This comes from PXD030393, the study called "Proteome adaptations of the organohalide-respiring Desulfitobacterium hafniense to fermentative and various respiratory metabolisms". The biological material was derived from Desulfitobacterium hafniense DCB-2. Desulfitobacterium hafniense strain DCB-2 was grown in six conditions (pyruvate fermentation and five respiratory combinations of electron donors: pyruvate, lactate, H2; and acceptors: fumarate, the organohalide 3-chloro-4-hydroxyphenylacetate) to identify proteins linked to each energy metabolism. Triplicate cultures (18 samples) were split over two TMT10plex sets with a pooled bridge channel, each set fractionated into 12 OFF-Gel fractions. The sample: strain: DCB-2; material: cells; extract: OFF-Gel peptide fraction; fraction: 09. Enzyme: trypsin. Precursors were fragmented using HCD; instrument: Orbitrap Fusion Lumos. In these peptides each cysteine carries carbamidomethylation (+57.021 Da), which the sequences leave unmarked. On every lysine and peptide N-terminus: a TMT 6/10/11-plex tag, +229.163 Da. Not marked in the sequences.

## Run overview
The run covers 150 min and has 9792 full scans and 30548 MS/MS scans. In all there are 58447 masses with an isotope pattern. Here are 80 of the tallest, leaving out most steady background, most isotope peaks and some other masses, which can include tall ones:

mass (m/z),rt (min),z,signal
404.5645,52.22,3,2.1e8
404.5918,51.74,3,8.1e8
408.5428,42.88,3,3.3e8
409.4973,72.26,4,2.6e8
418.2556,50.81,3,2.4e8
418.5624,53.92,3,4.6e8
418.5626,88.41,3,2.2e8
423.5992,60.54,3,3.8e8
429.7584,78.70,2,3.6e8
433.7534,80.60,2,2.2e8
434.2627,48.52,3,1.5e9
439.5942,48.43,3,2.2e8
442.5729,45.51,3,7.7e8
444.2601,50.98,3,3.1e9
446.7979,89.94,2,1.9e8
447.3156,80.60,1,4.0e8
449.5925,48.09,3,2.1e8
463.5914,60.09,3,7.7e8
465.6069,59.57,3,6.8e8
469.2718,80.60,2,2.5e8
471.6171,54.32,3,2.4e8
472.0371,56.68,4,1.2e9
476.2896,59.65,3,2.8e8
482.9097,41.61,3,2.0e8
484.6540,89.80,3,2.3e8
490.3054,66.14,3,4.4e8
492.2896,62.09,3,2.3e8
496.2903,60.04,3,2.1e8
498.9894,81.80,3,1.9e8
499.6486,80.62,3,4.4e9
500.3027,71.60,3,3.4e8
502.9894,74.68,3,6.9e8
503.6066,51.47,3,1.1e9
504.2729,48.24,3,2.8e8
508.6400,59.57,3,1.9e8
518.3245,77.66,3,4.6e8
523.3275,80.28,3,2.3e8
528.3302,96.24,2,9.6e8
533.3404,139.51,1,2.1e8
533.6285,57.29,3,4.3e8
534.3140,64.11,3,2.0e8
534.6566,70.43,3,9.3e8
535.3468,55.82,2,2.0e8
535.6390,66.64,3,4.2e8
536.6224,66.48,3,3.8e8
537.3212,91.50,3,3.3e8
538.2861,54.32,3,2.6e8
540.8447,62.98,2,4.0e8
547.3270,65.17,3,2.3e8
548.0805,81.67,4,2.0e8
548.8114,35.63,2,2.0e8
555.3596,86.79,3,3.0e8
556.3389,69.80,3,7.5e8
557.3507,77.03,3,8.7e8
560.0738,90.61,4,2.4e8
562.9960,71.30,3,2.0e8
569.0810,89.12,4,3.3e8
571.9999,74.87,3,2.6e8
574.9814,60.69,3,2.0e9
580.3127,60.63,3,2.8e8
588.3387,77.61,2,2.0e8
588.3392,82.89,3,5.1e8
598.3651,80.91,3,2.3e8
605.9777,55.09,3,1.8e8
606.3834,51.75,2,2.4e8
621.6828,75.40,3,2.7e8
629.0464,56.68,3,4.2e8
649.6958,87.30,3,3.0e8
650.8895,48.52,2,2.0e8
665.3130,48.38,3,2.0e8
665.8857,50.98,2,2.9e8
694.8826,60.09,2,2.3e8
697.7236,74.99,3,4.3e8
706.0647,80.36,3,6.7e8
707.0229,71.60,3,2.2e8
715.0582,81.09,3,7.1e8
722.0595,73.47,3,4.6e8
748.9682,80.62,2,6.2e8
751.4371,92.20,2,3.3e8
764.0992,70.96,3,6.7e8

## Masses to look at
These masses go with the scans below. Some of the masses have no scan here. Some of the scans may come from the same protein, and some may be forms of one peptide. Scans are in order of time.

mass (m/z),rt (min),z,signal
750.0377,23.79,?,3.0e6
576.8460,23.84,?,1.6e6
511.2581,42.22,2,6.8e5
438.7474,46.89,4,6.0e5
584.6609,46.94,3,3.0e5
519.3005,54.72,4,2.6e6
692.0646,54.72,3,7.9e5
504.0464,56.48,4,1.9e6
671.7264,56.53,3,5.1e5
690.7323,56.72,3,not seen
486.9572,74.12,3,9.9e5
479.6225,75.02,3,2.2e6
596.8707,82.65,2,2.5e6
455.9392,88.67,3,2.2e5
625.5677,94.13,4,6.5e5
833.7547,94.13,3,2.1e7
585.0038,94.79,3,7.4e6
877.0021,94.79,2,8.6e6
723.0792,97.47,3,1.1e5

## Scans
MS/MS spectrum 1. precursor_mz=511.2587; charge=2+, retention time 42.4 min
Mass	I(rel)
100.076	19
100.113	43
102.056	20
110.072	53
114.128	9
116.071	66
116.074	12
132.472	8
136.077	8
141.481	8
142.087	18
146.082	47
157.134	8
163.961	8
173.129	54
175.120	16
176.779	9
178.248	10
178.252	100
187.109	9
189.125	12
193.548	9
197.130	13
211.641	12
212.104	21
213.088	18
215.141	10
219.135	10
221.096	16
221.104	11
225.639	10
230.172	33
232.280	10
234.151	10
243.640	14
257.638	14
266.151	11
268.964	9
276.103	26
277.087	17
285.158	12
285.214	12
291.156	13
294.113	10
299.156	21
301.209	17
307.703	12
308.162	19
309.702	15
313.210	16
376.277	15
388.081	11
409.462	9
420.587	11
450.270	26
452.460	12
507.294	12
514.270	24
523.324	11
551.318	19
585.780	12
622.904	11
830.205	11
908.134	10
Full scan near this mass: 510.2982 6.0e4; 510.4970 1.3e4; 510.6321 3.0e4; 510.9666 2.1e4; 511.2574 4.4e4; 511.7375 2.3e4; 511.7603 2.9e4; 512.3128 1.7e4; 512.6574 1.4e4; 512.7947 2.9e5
Possible sequences: no peptide assigned

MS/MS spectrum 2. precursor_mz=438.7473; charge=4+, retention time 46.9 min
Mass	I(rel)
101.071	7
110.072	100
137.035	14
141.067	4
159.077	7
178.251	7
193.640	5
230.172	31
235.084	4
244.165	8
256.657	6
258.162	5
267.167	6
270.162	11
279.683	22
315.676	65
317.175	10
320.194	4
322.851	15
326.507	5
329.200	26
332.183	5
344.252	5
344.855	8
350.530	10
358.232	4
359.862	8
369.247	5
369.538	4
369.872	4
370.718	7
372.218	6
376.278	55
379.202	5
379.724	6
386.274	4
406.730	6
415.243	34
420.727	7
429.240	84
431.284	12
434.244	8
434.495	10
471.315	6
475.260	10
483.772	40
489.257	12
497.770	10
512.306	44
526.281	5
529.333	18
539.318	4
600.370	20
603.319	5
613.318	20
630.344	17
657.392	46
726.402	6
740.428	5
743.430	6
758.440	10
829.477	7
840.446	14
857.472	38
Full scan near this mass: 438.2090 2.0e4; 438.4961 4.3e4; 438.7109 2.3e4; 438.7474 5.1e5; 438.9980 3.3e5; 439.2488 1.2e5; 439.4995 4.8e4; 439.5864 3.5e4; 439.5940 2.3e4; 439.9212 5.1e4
Possible sequences:
1) REDLNHTGAH[+15.9949]K, probability 90%
Source protein: Tryptophan synthase beta chain (trpB, B8FVH6)
Annotation:
immonium H	110.072
int. TG-H2O	141.067
int. TG	159.077
b1^2	193.640
whole tag	230.172
y2-NH3^2	256.657
b2^2	258.162
b3^2	315.676
y4^2	329.200
b6^3	332.183
y5-H2O^2	370.718
b4^2	372.218
y1	376.278
y5^2	379.724
b1	386.274
b5-NH3^2	420.727
b5^2	429.240
parent-H2O^4	434.244
parent-H2O^4 13C	434.495
b6-NH3^2	489.257
b6^2	497.770
y2-NH3	512.306
y2	529.333
y3	600.370
b9-H2O^2	603.319
b3-NH3	613.318
b3	630.344
y4	657.392
b4-NH3	726.402
y5-H2O	740.428
b4	743.430
y5	758.440
a5	829.477
b5-NH3	840.446
b5	857.472

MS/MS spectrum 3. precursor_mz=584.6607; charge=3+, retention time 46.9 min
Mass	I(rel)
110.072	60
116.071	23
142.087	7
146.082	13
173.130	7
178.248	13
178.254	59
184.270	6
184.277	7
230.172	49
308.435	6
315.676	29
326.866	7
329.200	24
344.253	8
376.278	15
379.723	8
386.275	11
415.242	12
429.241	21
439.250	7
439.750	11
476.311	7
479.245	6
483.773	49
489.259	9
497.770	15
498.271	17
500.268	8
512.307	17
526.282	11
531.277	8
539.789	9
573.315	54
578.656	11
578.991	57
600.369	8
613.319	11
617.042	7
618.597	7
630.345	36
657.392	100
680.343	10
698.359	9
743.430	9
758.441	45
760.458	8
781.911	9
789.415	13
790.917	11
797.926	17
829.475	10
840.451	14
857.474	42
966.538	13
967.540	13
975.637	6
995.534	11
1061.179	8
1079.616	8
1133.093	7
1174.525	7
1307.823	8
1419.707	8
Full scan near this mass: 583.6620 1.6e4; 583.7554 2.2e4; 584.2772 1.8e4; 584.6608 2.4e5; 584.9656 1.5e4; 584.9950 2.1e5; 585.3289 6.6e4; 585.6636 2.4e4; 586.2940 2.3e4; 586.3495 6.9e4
The same neutral mass as scan 2, at another charge and at about the same time. Shared peaks include scan 2's b5^2, b6^2, y1, y3, y4, y4^2, y5 and y5^2.
Possible sequences:
1) REDLNHTGAH[+15.9949]K, probability 75%
Source protein: Tryptophan synthase beta chain (trpB, B8FVH6), if the peptide is right
Annotation:
immonium H	110.072
whole tag	230.172
b3^2	315.676
y4^2	329.200
y1	376.278
y5^2	379.723
b1	386.275
b5^2	429.241
y6-H2O^2	439.250
b6-NH3^2	489.259
b6^2	497.770
b6^2 13C	498.271
y2-NH3	512.307
parent-H2O^3	578.656
y3	600.369
b3-NH3	613.319
b3	630.345
y4	657.392
b10-NH3^2	680.343
b4	743.430
y5	758.441
a5	829.475
b5-NH3	840.451
b5	857.474

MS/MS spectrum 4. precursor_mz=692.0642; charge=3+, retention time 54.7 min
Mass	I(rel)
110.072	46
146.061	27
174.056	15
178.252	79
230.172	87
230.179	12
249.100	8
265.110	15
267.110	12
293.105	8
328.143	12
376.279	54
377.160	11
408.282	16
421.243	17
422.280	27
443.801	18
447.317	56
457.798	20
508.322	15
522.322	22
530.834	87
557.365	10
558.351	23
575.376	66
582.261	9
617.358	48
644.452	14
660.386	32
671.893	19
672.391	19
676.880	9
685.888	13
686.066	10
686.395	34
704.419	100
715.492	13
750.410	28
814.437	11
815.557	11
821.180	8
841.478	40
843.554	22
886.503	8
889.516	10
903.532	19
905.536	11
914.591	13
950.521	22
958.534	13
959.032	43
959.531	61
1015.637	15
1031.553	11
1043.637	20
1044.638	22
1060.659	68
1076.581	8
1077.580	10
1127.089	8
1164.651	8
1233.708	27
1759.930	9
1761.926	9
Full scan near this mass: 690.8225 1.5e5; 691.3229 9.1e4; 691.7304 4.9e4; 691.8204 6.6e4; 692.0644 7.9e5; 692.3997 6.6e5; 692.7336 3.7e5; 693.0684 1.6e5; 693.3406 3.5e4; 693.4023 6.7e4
Possible sequences:
1) GKAQAEW[+3.9949]HEQAK, probability 90%
Source protein: Major membrane immunogen, membrane-anchored lipoprotein (Dhaf_1503, B8FP30)
Annotation:
immonium H	110.072
whole tag	230.172
int. HE-H2O	249.100
int. HE	267.110
int. W[+3.9949]H	328.143
y1	376.279
y5^2	421.243
b4^2	422.280
y2	447.317
b5^2	457.798
b6^2	522.322
y3-H2O	557.365
y3-NH3	558.351
y3	575.376
b7^2	617.358
b2	644.452
b8-H2O^2	676.880
b8^2	685.888
parent-H2O^3	686.066
parent-NH3^3	686.395
y4	704.419
b3	715.492
b9^2	750.410
b10^2	814.437
a4	815.557
y5	841.478
b4	843.554
b5	914.591
a6	1015.637
y6	1031.553
b6	1043.637
b6 13C	1044.638
b7	1233.708

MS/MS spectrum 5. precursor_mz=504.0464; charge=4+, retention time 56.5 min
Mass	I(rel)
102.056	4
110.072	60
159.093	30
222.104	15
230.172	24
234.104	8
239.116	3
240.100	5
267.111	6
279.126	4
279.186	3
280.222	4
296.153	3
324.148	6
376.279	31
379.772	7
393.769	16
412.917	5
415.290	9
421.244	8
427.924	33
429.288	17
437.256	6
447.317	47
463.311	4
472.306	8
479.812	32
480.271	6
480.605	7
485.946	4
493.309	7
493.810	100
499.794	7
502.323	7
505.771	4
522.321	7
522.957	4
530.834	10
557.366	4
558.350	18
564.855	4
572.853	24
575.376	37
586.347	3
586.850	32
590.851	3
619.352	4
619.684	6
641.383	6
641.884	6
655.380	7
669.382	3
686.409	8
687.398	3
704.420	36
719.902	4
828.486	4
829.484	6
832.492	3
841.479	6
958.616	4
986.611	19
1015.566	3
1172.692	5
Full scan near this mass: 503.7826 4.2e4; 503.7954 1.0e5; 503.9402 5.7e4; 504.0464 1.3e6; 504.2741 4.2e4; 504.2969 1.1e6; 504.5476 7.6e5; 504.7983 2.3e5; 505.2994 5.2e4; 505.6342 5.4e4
Against scan 4, this peptide measures about 61.01 Da lighter. Recurring here: that scan's y1, y2, y3, y4, y5 and y5^2. Moved by the same mass, divided by the ion's charge: that scan's b7 to 1172.692 (b6 here), b7^2 to 586.850 (b6^2 here), b8^2 to 655.380 (b7^2 here), b9^2 to 719.902 (b8^2 here).
Possible sequences:
1) KAQAEWHEQAK, probability 99%
Source protein: Major membrane immunogen, membrane-anchored lipoprotein (Dhaf_1503, B8FP30)
Annotation:
immonium E	102.056
immonium H	110.072
immonium W	159.093
whole tag	230.172
int. HE-CO	239.116
int. HE	267.111
int. WH-CO	296.153
int. WH	324.148
y1	376.279
b3^2	393.769
y5^2	421.244
b4^2	429.288
b7^3	437.256
y2	447.317
b8^3	480.271
b8^3 13C	480.605
b5^2	493.810
parent-NH3^4	499.794
y6-NH3^2	505.771
b9^3	522.957
y3-H2O	557.366
y3-NH3	558.350
y3	575.376
b6^2	586.850
b7^2	655.380
y4-H2O	686.409
y4-NH3	687.398
y4	704.420
b8^2	719.902
y5	841.479
a5	958.616
b5	986.611
b6	1172.692

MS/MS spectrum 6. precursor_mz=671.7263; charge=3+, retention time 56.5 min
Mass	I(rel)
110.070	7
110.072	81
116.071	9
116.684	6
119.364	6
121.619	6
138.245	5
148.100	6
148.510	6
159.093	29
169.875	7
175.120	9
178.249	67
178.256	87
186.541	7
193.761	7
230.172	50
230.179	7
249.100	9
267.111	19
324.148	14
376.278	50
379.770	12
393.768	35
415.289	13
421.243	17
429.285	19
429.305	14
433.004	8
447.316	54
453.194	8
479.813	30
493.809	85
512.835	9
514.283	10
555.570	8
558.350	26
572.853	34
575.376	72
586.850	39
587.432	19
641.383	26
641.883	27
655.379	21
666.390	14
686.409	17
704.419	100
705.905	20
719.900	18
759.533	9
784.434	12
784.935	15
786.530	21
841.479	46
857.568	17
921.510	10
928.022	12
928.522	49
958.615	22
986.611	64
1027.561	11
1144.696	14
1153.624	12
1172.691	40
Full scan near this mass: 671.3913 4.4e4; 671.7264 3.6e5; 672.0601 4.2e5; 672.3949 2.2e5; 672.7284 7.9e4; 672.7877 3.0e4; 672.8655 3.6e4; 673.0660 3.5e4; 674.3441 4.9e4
The same neutral mass as scan 5, at another charge and at about the same time. The peaks in common include scan 5's b7^2, b8^2, y1, y2, y3, y4, y5 and y5^2.
Possible sequences:
1) KAQAEWHEQAK, probability 99%
Source protein: Major membrane immunogen, membrane-anchored lipoprotein (Dhaf_1503, B8FP30)
Annotation:
immonium H	110.072
immonium W	159.093
whole tag	230.172
int. HE-H2O	249.100
int. HE	267.111
int. WH	324.148
y1	376.278
b3^2	393.768
y5^2	421.243
b4^2	429.285
y2-H2O	429.305
y2	447.316
int. EWH	453.194
b5^2	493.809
y6^2	514.283
y3-NH3	558.350
y3	575.376
b6^2	586.850
b1	587.432
b7^2	655.379
y4-H2O	686.409
y4	704.419
b8^2	719.900
b3	786.530
y5	841.479
b4	857.568
a5	958.615
b5	986.611
y6	1027.561
a6	1144.696
b6	1172.691

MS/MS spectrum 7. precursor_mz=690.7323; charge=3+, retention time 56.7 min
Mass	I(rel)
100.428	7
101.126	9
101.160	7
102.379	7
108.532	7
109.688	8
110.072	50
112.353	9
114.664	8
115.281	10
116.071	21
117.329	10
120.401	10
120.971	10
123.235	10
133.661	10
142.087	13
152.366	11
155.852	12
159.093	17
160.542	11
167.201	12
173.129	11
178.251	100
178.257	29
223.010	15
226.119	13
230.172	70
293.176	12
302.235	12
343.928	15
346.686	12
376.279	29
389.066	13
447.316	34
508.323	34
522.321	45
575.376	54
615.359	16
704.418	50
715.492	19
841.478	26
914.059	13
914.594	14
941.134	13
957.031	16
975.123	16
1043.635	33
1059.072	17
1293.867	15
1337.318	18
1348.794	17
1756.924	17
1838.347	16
Relative to scan 4, the neutral mass is about 4.00 Da lighter. Recurring here: that scan's b5, b6, b6^2, y1, y2, y3, y4 and y5. Shifted by that mass, divided by the ion's charge: scan 4's b7^2 to 615.359.
Possible sequences:
1) GKAQAEWHEQAK, probability 99%
Source protein: Major membrane immunogen, membrane-anchored lipoprotein (Dhaf_1503, B8FP30)
Annotation:
immonium H	110.072
immonium W	159.093
whole tag	230.172
y1	376.279
y2	447.316
b6^2	522.321
y3	575.376
b7^2	615.359
y4	704.418
b3	715.492
y5	841.478
b5	914.594
b6	1043.635

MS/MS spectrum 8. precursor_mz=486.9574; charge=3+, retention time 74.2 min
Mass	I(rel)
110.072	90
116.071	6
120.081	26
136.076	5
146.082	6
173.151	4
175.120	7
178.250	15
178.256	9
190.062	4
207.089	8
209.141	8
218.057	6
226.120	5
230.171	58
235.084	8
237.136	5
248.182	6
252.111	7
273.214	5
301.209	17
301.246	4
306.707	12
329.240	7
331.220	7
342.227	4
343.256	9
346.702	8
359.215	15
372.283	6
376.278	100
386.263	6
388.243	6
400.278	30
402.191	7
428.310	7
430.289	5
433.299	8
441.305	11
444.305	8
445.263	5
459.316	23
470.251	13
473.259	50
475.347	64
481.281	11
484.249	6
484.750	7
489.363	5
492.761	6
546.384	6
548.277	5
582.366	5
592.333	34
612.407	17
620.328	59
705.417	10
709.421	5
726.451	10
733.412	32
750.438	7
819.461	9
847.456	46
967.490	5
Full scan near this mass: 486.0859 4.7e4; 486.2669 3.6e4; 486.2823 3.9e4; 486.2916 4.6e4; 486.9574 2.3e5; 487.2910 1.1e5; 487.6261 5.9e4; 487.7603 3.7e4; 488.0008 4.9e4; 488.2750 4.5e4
Possible sequences:
1) Q[+0.9840]NFLNHVK, probability 95%
Source protein: Thioredoxin-disulfide reductase (Dhaf_2475, B8FU89)
Annotation:
immonium H	110.072
immonium F	120.081
int. HV-CO	209.141
whole tag	230.171
int. HV	237.136
int. NH	252.111
y3^2	306.707
a1	331.220
b1	359.215
y1	376.278
a2	445.263
b2	473.259
y2	475.347
parent-NH3^3	481.281
b6-NH3^2	484.249
b6-NH3^2 13C	484.750
b6^2	492.761
a3	592.333
y3	612.407
b3	620.328
a4	705.417
y4-NH3	709.421
y4	726.451
b4	733.412
a5	819.461
b5	847.456
b6-NH3	967.490

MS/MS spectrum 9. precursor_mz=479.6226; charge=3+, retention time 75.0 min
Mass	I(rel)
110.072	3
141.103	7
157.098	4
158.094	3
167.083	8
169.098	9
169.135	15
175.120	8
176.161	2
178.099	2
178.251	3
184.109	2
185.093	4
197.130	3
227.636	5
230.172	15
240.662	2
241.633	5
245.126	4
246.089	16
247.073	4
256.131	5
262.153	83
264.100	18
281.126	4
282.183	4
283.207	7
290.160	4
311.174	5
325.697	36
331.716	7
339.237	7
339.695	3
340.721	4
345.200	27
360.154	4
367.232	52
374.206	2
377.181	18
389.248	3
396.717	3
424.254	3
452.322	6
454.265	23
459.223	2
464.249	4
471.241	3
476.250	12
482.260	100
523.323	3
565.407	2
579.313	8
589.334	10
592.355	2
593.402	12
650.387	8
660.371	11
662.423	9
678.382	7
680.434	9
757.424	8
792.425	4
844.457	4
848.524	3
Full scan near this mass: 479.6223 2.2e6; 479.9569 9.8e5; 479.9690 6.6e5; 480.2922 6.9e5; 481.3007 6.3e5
Possible sequences:
1) HLISPALVN[+0.9840]SR, probability 99%
Source protein: Protein-arginine kinase (mcsB, B8G1T2)
Annotation:
immonium H	110.072
int. PA-CO	141.103
int. SP-CO	157.098
y1-NH3	158.094
int. SP-H2O	167.083
int. PA	169.098
y1	175.120
int. SP	185.093
whole tag	230.172
b2^2	240.662
y2-NH3	245.126
int. SPA	256.131
y2	262.153
int. PAL	282.183
b4-H2O^2	331.716
a1	339.237
b4^2	340.721
y3-NH3	360.154
b1	367.232
y3	377.181
b5^2	389.248
a2	452.322
y4-NH3	459.223
y4	476.250
a3	565.407
y5	589.334
b3	593.402
y6	660.371
b4-H2O	662.423
b4	680.434
y7	757.424
y8	844.457
b6	848.524

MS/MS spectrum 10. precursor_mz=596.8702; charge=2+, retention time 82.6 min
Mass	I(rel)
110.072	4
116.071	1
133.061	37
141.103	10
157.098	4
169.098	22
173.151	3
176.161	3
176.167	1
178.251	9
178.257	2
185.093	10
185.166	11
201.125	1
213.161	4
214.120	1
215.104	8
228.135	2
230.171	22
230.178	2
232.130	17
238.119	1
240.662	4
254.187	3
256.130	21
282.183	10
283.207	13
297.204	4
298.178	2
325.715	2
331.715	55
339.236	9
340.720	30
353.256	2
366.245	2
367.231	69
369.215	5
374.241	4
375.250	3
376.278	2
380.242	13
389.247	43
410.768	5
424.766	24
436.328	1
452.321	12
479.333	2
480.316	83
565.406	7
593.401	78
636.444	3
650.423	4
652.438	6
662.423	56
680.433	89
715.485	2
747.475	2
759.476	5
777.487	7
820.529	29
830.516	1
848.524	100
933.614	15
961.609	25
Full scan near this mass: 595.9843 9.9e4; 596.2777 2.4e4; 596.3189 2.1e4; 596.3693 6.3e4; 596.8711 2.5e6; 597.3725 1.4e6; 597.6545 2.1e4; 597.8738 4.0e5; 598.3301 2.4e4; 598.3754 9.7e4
Against scan 9, this peptide measures about 244.12 Da lighter. The peaks in common include scan 9's b1, b3, b4, b4^2, b5^2 and b6. Shifted by that mass: that scan's y3 to 133.061 (y1 here), y4 to 232.130 (y2 here).
Possible sequences:
1) HLISPALVN, probability 99%
Source protein: Protein-arginine kinase (mcsB, B8G1T2)
Annotation:
immonium H	110.072
y1	133.061
int. PA-CO	141.103
int. SP-CO	157.098
int. PA	169.098
int. SP	185.093
int. LV-CO	185.166
int. IS	201.125
int. LV	213.161
y2-H2O	214.120
y2-NH3	215.104
whole tag	230.171
y2	232.130
int. SPA-H2O	238.119
int. SPA	256.130
int. PAL	282.183
int. ISP	298.178
b4-H2O^2	331.715
a1	339.236
b4^2	340.720
b1	367.231
int. ISPA	369.215
b5-H2O^2	380.242
b5^2	389.247
b6^2	424.766
a2	452.321
b2	480.316
a3	565.406
b3	593.401
a4	652.438
b4-H2O	662.423
b4	680.433
b5-H2O	759.476
b5	777.487
a6	820.529
b6-H2O	830.516
b6	848.524
a7	933.614
b7	961.609

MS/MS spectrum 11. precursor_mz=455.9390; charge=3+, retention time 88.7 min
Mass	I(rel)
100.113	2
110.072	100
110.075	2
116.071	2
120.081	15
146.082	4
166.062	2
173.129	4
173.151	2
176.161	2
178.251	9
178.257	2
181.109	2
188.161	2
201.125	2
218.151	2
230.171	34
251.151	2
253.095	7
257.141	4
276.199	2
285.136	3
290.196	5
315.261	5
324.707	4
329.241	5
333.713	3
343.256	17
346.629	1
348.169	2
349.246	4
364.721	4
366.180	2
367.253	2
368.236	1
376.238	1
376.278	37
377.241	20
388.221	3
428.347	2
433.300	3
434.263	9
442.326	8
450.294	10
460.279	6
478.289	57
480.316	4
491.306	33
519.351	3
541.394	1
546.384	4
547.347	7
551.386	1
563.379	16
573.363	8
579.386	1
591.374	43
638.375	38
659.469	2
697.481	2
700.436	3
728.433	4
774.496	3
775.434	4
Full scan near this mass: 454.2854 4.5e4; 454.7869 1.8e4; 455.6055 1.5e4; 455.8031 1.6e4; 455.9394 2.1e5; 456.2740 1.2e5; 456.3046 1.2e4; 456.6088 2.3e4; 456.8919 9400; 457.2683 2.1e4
Possible sequences:
1) FTLHFDK, probability 99%
Source protein: SbsA Ig-like domain-containing protein (Dhaf_1703, B8FPT5)
Annotation:
immonium H	110.072
immonium F	120.081
whole tag	230.171
int. LH	251.151
int. HF-CO	257.141
int. HF	285.136
a1	349.246
b4^2	364.721
y1	376.278
b1	377.241
y4^2	388.221
a2	450.294
b2-H2O	460.279
b2	478.289
y2	491.306
a3	563.379
b3-H2O	573.363
b3	591.374
y3	638.375
a4	700.436
b4	728.433
y4	775.434

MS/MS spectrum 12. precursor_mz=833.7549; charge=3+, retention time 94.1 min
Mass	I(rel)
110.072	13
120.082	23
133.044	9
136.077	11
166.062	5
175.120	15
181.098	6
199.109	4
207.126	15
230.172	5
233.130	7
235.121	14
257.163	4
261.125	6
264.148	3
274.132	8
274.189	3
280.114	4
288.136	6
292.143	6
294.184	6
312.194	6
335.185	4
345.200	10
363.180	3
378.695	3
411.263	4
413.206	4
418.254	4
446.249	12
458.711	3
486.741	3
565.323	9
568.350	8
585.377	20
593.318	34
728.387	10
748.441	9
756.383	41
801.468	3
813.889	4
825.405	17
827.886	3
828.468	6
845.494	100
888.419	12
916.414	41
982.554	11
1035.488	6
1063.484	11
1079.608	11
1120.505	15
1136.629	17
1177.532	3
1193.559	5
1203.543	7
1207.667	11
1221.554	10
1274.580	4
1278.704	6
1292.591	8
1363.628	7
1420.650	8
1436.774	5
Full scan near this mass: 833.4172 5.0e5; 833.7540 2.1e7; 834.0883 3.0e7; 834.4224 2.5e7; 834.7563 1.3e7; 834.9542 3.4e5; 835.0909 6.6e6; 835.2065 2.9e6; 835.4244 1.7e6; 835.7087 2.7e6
Possible sequences:
1) DTFYCFGTAAGPHPYPTIVR, probability 99%
Source protein: Tryptophan synthase beta chain (trpB, B8FVH6)
Annotation:
immonium H	110.072
immonium F	120.082
immonium C(cam)	133.044
immonium Y	136.077
y1	175.120
int. PT-H2O	181.098
int. PT	199.109
int. PH-CO	207.126
whole tag	230.172
int. PY-CO	233.130
int. PH	235.121
y2-NH3	257.163
int. PY	261.125
y2	274.189
int. GPH	292.143
int. PTI-H2O	294.184
int. PTI	312.194
b1	345.200
int. AGPH	363.180
int. PTIV	411.263
a2	418.254
b2	446.249
a3	565.323
y5-NH3	568.350
y5	585.377
b3	593.318
a4	728.387
y6	748.441
b4	756.383
b13^2	827.886
y7-NH3	828.468
y7	845.494
a5	888.419
b5	916.414
y8	982.554
a6	1035.488
b6	1063.484
y9	1079.608
b7	1120.505
y10	1136.629
a8	1193.559
b8-H2O	1203.543
y11	1207.667
b8	1221.554
b9-H2O	1274.580
y12	1278.704
b9	1292.591
b10	1363.628
b11	1420.650
y14	1436.774

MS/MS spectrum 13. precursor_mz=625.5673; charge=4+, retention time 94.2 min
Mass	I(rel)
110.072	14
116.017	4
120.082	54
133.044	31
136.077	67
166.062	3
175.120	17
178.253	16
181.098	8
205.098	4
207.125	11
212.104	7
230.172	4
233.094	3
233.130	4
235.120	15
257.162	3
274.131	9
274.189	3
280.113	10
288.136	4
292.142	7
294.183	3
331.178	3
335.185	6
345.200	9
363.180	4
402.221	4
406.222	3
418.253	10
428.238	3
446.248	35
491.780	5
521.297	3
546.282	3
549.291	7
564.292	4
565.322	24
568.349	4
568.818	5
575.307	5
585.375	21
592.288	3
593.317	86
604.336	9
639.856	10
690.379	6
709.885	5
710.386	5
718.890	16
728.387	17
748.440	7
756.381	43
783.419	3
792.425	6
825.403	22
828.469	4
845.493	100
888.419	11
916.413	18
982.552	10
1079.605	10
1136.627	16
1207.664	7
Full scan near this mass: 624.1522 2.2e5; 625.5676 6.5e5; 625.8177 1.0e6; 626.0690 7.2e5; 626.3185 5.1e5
The same neutral mass as scan 12, at another charge and at about the same time. The peaks in common include that scan's y2, y5, y6, y7, y8, y9, y10 and y11.
Possible sequences:
1) DTFYCFGTAAGPHPYPTIVR, probability 99%
Source protein: Tryptophan synthase beta chain (trpB, B8FVH6)
Annotation:
immonium H	110.072
immonium F	120.082
immonium C(cam)	133.044
immonium Y	136.077
y1	175.120
int. FG	205.098
int. PH-CO	207.125
whole tag	230.172
int. PH	235.120
y2-NH3	257.162
y2	274.189
int. GPH	292.142
b1	345.200
int. AGPH	363.180
a2	418.253
b2-H2O	428.238
b2	446.248
y8^2	491.780
a3	565.322
y5-NH3	568.349
y10^2	568.818
b3-H2O	575.307
y5	585.375
int. PHPYP	592.288
b3	593.317
y11^2	604.336
y12^2	639.856
y13^2	690.379
y14-H2O^2	709.885
y14-H2O^2 13C	710.386
y14^2	718.890
a4	728.387
y6	748.440
b4	756.381
y15-H2O^2	783.419
y15^2	792.425
y7-NH3	828.469
y7	845.493
a5	888.419
b5	916.413
y8	982.552
y9	1079.605
y10	1136.627
y11	1207.664

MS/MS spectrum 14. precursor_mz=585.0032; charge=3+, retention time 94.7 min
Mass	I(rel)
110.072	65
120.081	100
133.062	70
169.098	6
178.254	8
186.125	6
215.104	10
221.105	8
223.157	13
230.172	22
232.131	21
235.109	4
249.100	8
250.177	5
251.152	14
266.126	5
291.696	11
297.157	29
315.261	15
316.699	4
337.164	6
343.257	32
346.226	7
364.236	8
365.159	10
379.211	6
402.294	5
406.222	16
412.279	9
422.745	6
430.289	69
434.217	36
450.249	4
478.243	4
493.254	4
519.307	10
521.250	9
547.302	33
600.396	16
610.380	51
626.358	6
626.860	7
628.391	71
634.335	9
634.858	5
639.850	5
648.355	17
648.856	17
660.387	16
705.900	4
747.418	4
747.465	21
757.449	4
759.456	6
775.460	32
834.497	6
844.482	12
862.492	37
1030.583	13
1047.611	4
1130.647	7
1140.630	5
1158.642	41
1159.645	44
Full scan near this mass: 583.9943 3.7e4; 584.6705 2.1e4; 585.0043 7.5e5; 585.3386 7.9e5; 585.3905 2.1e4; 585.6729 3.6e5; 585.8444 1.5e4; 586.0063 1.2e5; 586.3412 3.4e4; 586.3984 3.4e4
Possible sequences:
1) ISPTFSPAQHIIVN, probability 99%
Source protein: Tryptophan synthase beta chain (trpB, B8FVH6)
Annotation:
immonium H	110.072
immonium F	120.081
y1	133.062
int. PA	169.098
y2-NH3	215.104
int. HI-CO	223.157
whole tag	230.172
y2	232.131
int. FS	235.109
int. HI	251.152
int. QH	266.126
int. PAQ	297.157
a1	315.261
int. AQH	337.164
b1	343.257
int. HII	364.236
int. QHI	379.211
a2	402.294
b2-H2O	412.279
b2	430.289
int. PAQH	434.217
int. AQHI	450.249
int. PAQHI	547.302
a4	600.396
b4-H2O	610.380
b4	628.391
b10^2	648.355
b10^2 13C	648.856
int. PAQHII	660.387
a5	747.465
b5-H2O	757.449
b5	775.460
a6	834.497
b6-H2O	844.482
b6	862.492
b8	1030.583
a9	1130.647
b9-H2O	1140.630
b9	1158.642
b9 13C	1159.645

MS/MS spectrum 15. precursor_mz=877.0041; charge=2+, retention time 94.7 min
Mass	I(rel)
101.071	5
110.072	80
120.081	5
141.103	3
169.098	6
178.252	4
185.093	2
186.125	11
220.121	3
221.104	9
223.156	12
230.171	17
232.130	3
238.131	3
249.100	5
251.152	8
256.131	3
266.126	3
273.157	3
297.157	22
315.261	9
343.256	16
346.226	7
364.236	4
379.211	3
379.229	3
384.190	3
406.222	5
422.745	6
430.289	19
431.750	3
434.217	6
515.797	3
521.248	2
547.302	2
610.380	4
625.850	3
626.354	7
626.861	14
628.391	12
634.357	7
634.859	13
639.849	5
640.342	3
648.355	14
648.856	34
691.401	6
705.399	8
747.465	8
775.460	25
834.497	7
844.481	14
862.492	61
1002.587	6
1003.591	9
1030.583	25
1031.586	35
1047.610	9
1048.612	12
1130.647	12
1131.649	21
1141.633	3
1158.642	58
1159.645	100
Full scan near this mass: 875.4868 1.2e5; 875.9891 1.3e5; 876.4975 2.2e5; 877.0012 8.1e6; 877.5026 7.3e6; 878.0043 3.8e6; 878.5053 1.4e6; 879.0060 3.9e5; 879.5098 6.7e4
Same neutral mass as scan 14, at another charge and at about the same time. The peaks in common include scan 14's b2, b4, b5, b6, b8, b9, b10^2 and y2.
Possible sequences:
1) ISPTFSPAQHIIVN, probability 99%
Source protein: Tryptophan synthase beta chain (trpB, B8FVH6)
Annotation:
immonium Q	101.071
immonium H	110.072
immonium F	120.081
int. PA-CO	141.103
int. PA	169.098
int. SP	185.093
int. HI-CO	223.156
whole tag	230.171
y2	232.130
int. QH-CO	238.131
int. HI	251.152
int. SPA	256.131
int. QH	266.126
int. PAQ	297.157
a1	315.261
b1	343.256
int. HII	364.236
int. QHI	379.211
int. SPAQ	384.190
b2	430.289
int. PAQH	434.217
int. PAQHI	547.302
b4-H2O	610.380
b4	628.391
b10^2	648.355
a5	747.465
b5	775.460
a6	834.497
b6-H2O	844.481
b6	862.492
a8	1002.587
b8	1030.583
a9	1130.647
b9	1158.642

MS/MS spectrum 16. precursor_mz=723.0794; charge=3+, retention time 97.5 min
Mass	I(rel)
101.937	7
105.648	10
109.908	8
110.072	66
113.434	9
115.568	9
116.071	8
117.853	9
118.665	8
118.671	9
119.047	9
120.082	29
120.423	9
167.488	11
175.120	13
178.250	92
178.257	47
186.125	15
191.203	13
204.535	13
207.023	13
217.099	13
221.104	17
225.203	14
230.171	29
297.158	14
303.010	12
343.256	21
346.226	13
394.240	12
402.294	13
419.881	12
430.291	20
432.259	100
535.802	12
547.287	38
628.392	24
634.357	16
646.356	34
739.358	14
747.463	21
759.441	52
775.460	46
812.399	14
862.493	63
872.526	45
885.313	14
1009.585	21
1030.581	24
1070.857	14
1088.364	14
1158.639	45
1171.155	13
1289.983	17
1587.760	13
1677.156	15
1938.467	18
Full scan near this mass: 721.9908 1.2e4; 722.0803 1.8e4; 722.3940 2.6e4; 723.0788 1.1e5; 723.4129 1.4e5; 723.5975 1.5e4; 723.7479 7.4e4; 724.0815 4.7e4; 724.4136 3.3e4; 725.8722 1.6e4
Against scan 15, this peptide measures about 414.22 Da heavier. The peaks in common include scan 15's b1, b2, b4, b5, b6, b8 and b9. Moved by the same mass: that scan's y2 to 646.356 (y6 here).
Possible sequences:
1) ISPTFSPAQHIIVN[+0.9840]LSGR, probability 99%
Source protein: Tryptophan synthase beta chain (trpB, B8FVH6)
Annotation:
immonium H	110.072
immonium F	120.082
y1	175.120
whole tag	230.171
int. PAQ	297.158
b1	343.256
a2	402.294
b2	430.291
y4	432.259
y5	547.287
b4	628.392
y6	646.356
a5	747.463
y7	759.441
b5	775.460
b6	862.493
y8	872.526
y9	1009.585
b8	1030.581
b9	1158.639

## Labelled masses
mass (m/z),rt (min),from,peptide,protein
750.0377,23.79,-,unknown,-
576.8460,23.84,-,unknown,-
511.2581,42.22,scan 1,unknown,-
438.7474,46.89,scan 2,REDLNHTGAH[+15.9949]K,trpB
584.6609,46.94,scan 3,REDLNHTGAH[+15.9949]K (uncertain),"trpB, if the peptide is right"
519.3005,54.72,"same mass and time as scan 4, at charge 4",GKAQAEW[+3.9949]HEQAK,"Major membrane immunogen, membrane-anchored lipoprotein (B8FP30)"
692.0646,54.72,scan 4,GKAQAEW[+3.9949]HEQAK,"Major membrane immunogen, membrane-anchored lipoprotein (B8FP30)"
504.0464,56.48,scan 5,KAQAEWHEQAK,"Major membrane immunogen, membrane-anchored lipoprotein (B8FP30)"
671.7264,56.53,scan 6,KAQAEWHEQAK,"Major membrane immunogen, membrane-anchored lipoprotein (B8FP30)"
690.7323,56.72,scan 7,GKAQAEWHEQAK,"Major membrane immunogen, membrane-anchored lipoprotein (B8FP30)"
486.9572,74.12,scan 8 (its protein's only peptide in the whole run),Q[+0.9840]NFLNHVK,Thioredoxin-disulfide reductase (B8FU89) (rests on one peptide)
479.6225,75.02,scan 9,HLISPALVN[+0.9840]SR,mcsB
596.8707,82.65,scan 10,HLISPALVN,mcsB
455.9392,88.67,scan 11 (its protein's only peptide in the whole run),FTLHFDK,SbsA Ig-like domain-containing protein (B8FPT5) (rests on one peptide)
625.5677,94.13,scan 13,DTFYCFGTAAGPHPYPTIVR,trpB
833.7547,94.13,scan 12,DTFYCFGTAAGPHPYPTIVR,trpB
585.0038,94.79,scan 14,ISPTFSPAQHIIVN,trpB
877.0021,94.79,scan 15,ISPTFSPAQHIIVN,trpB
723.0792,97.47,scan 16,ISPTFSPAQHIIVN[+0.9840]LSGR,trpB

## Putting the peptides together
- Scans 2, 12, 13, 14, 15 and 16: 4 peptides of Tryptophan synthase beta chain (trpB, B8FVH6). These scans cover residues 84-94, 190-209 and 368-385 of its 399 residues. Scan 3 may belong here too.
- Scans 4, 5, 6 and 7: 2 peptides of Major membrane immunogen, membrane-anchored lipoprotein (Dhaf_1503, B8FP30). These scans cover residues 230-241 of its 415 residues.
- Scans 9 and 10: 2 peptides of Protein-arginine kinase (mcsB, B8G1T2). These scans cover residues 89-99 of its 350 residues.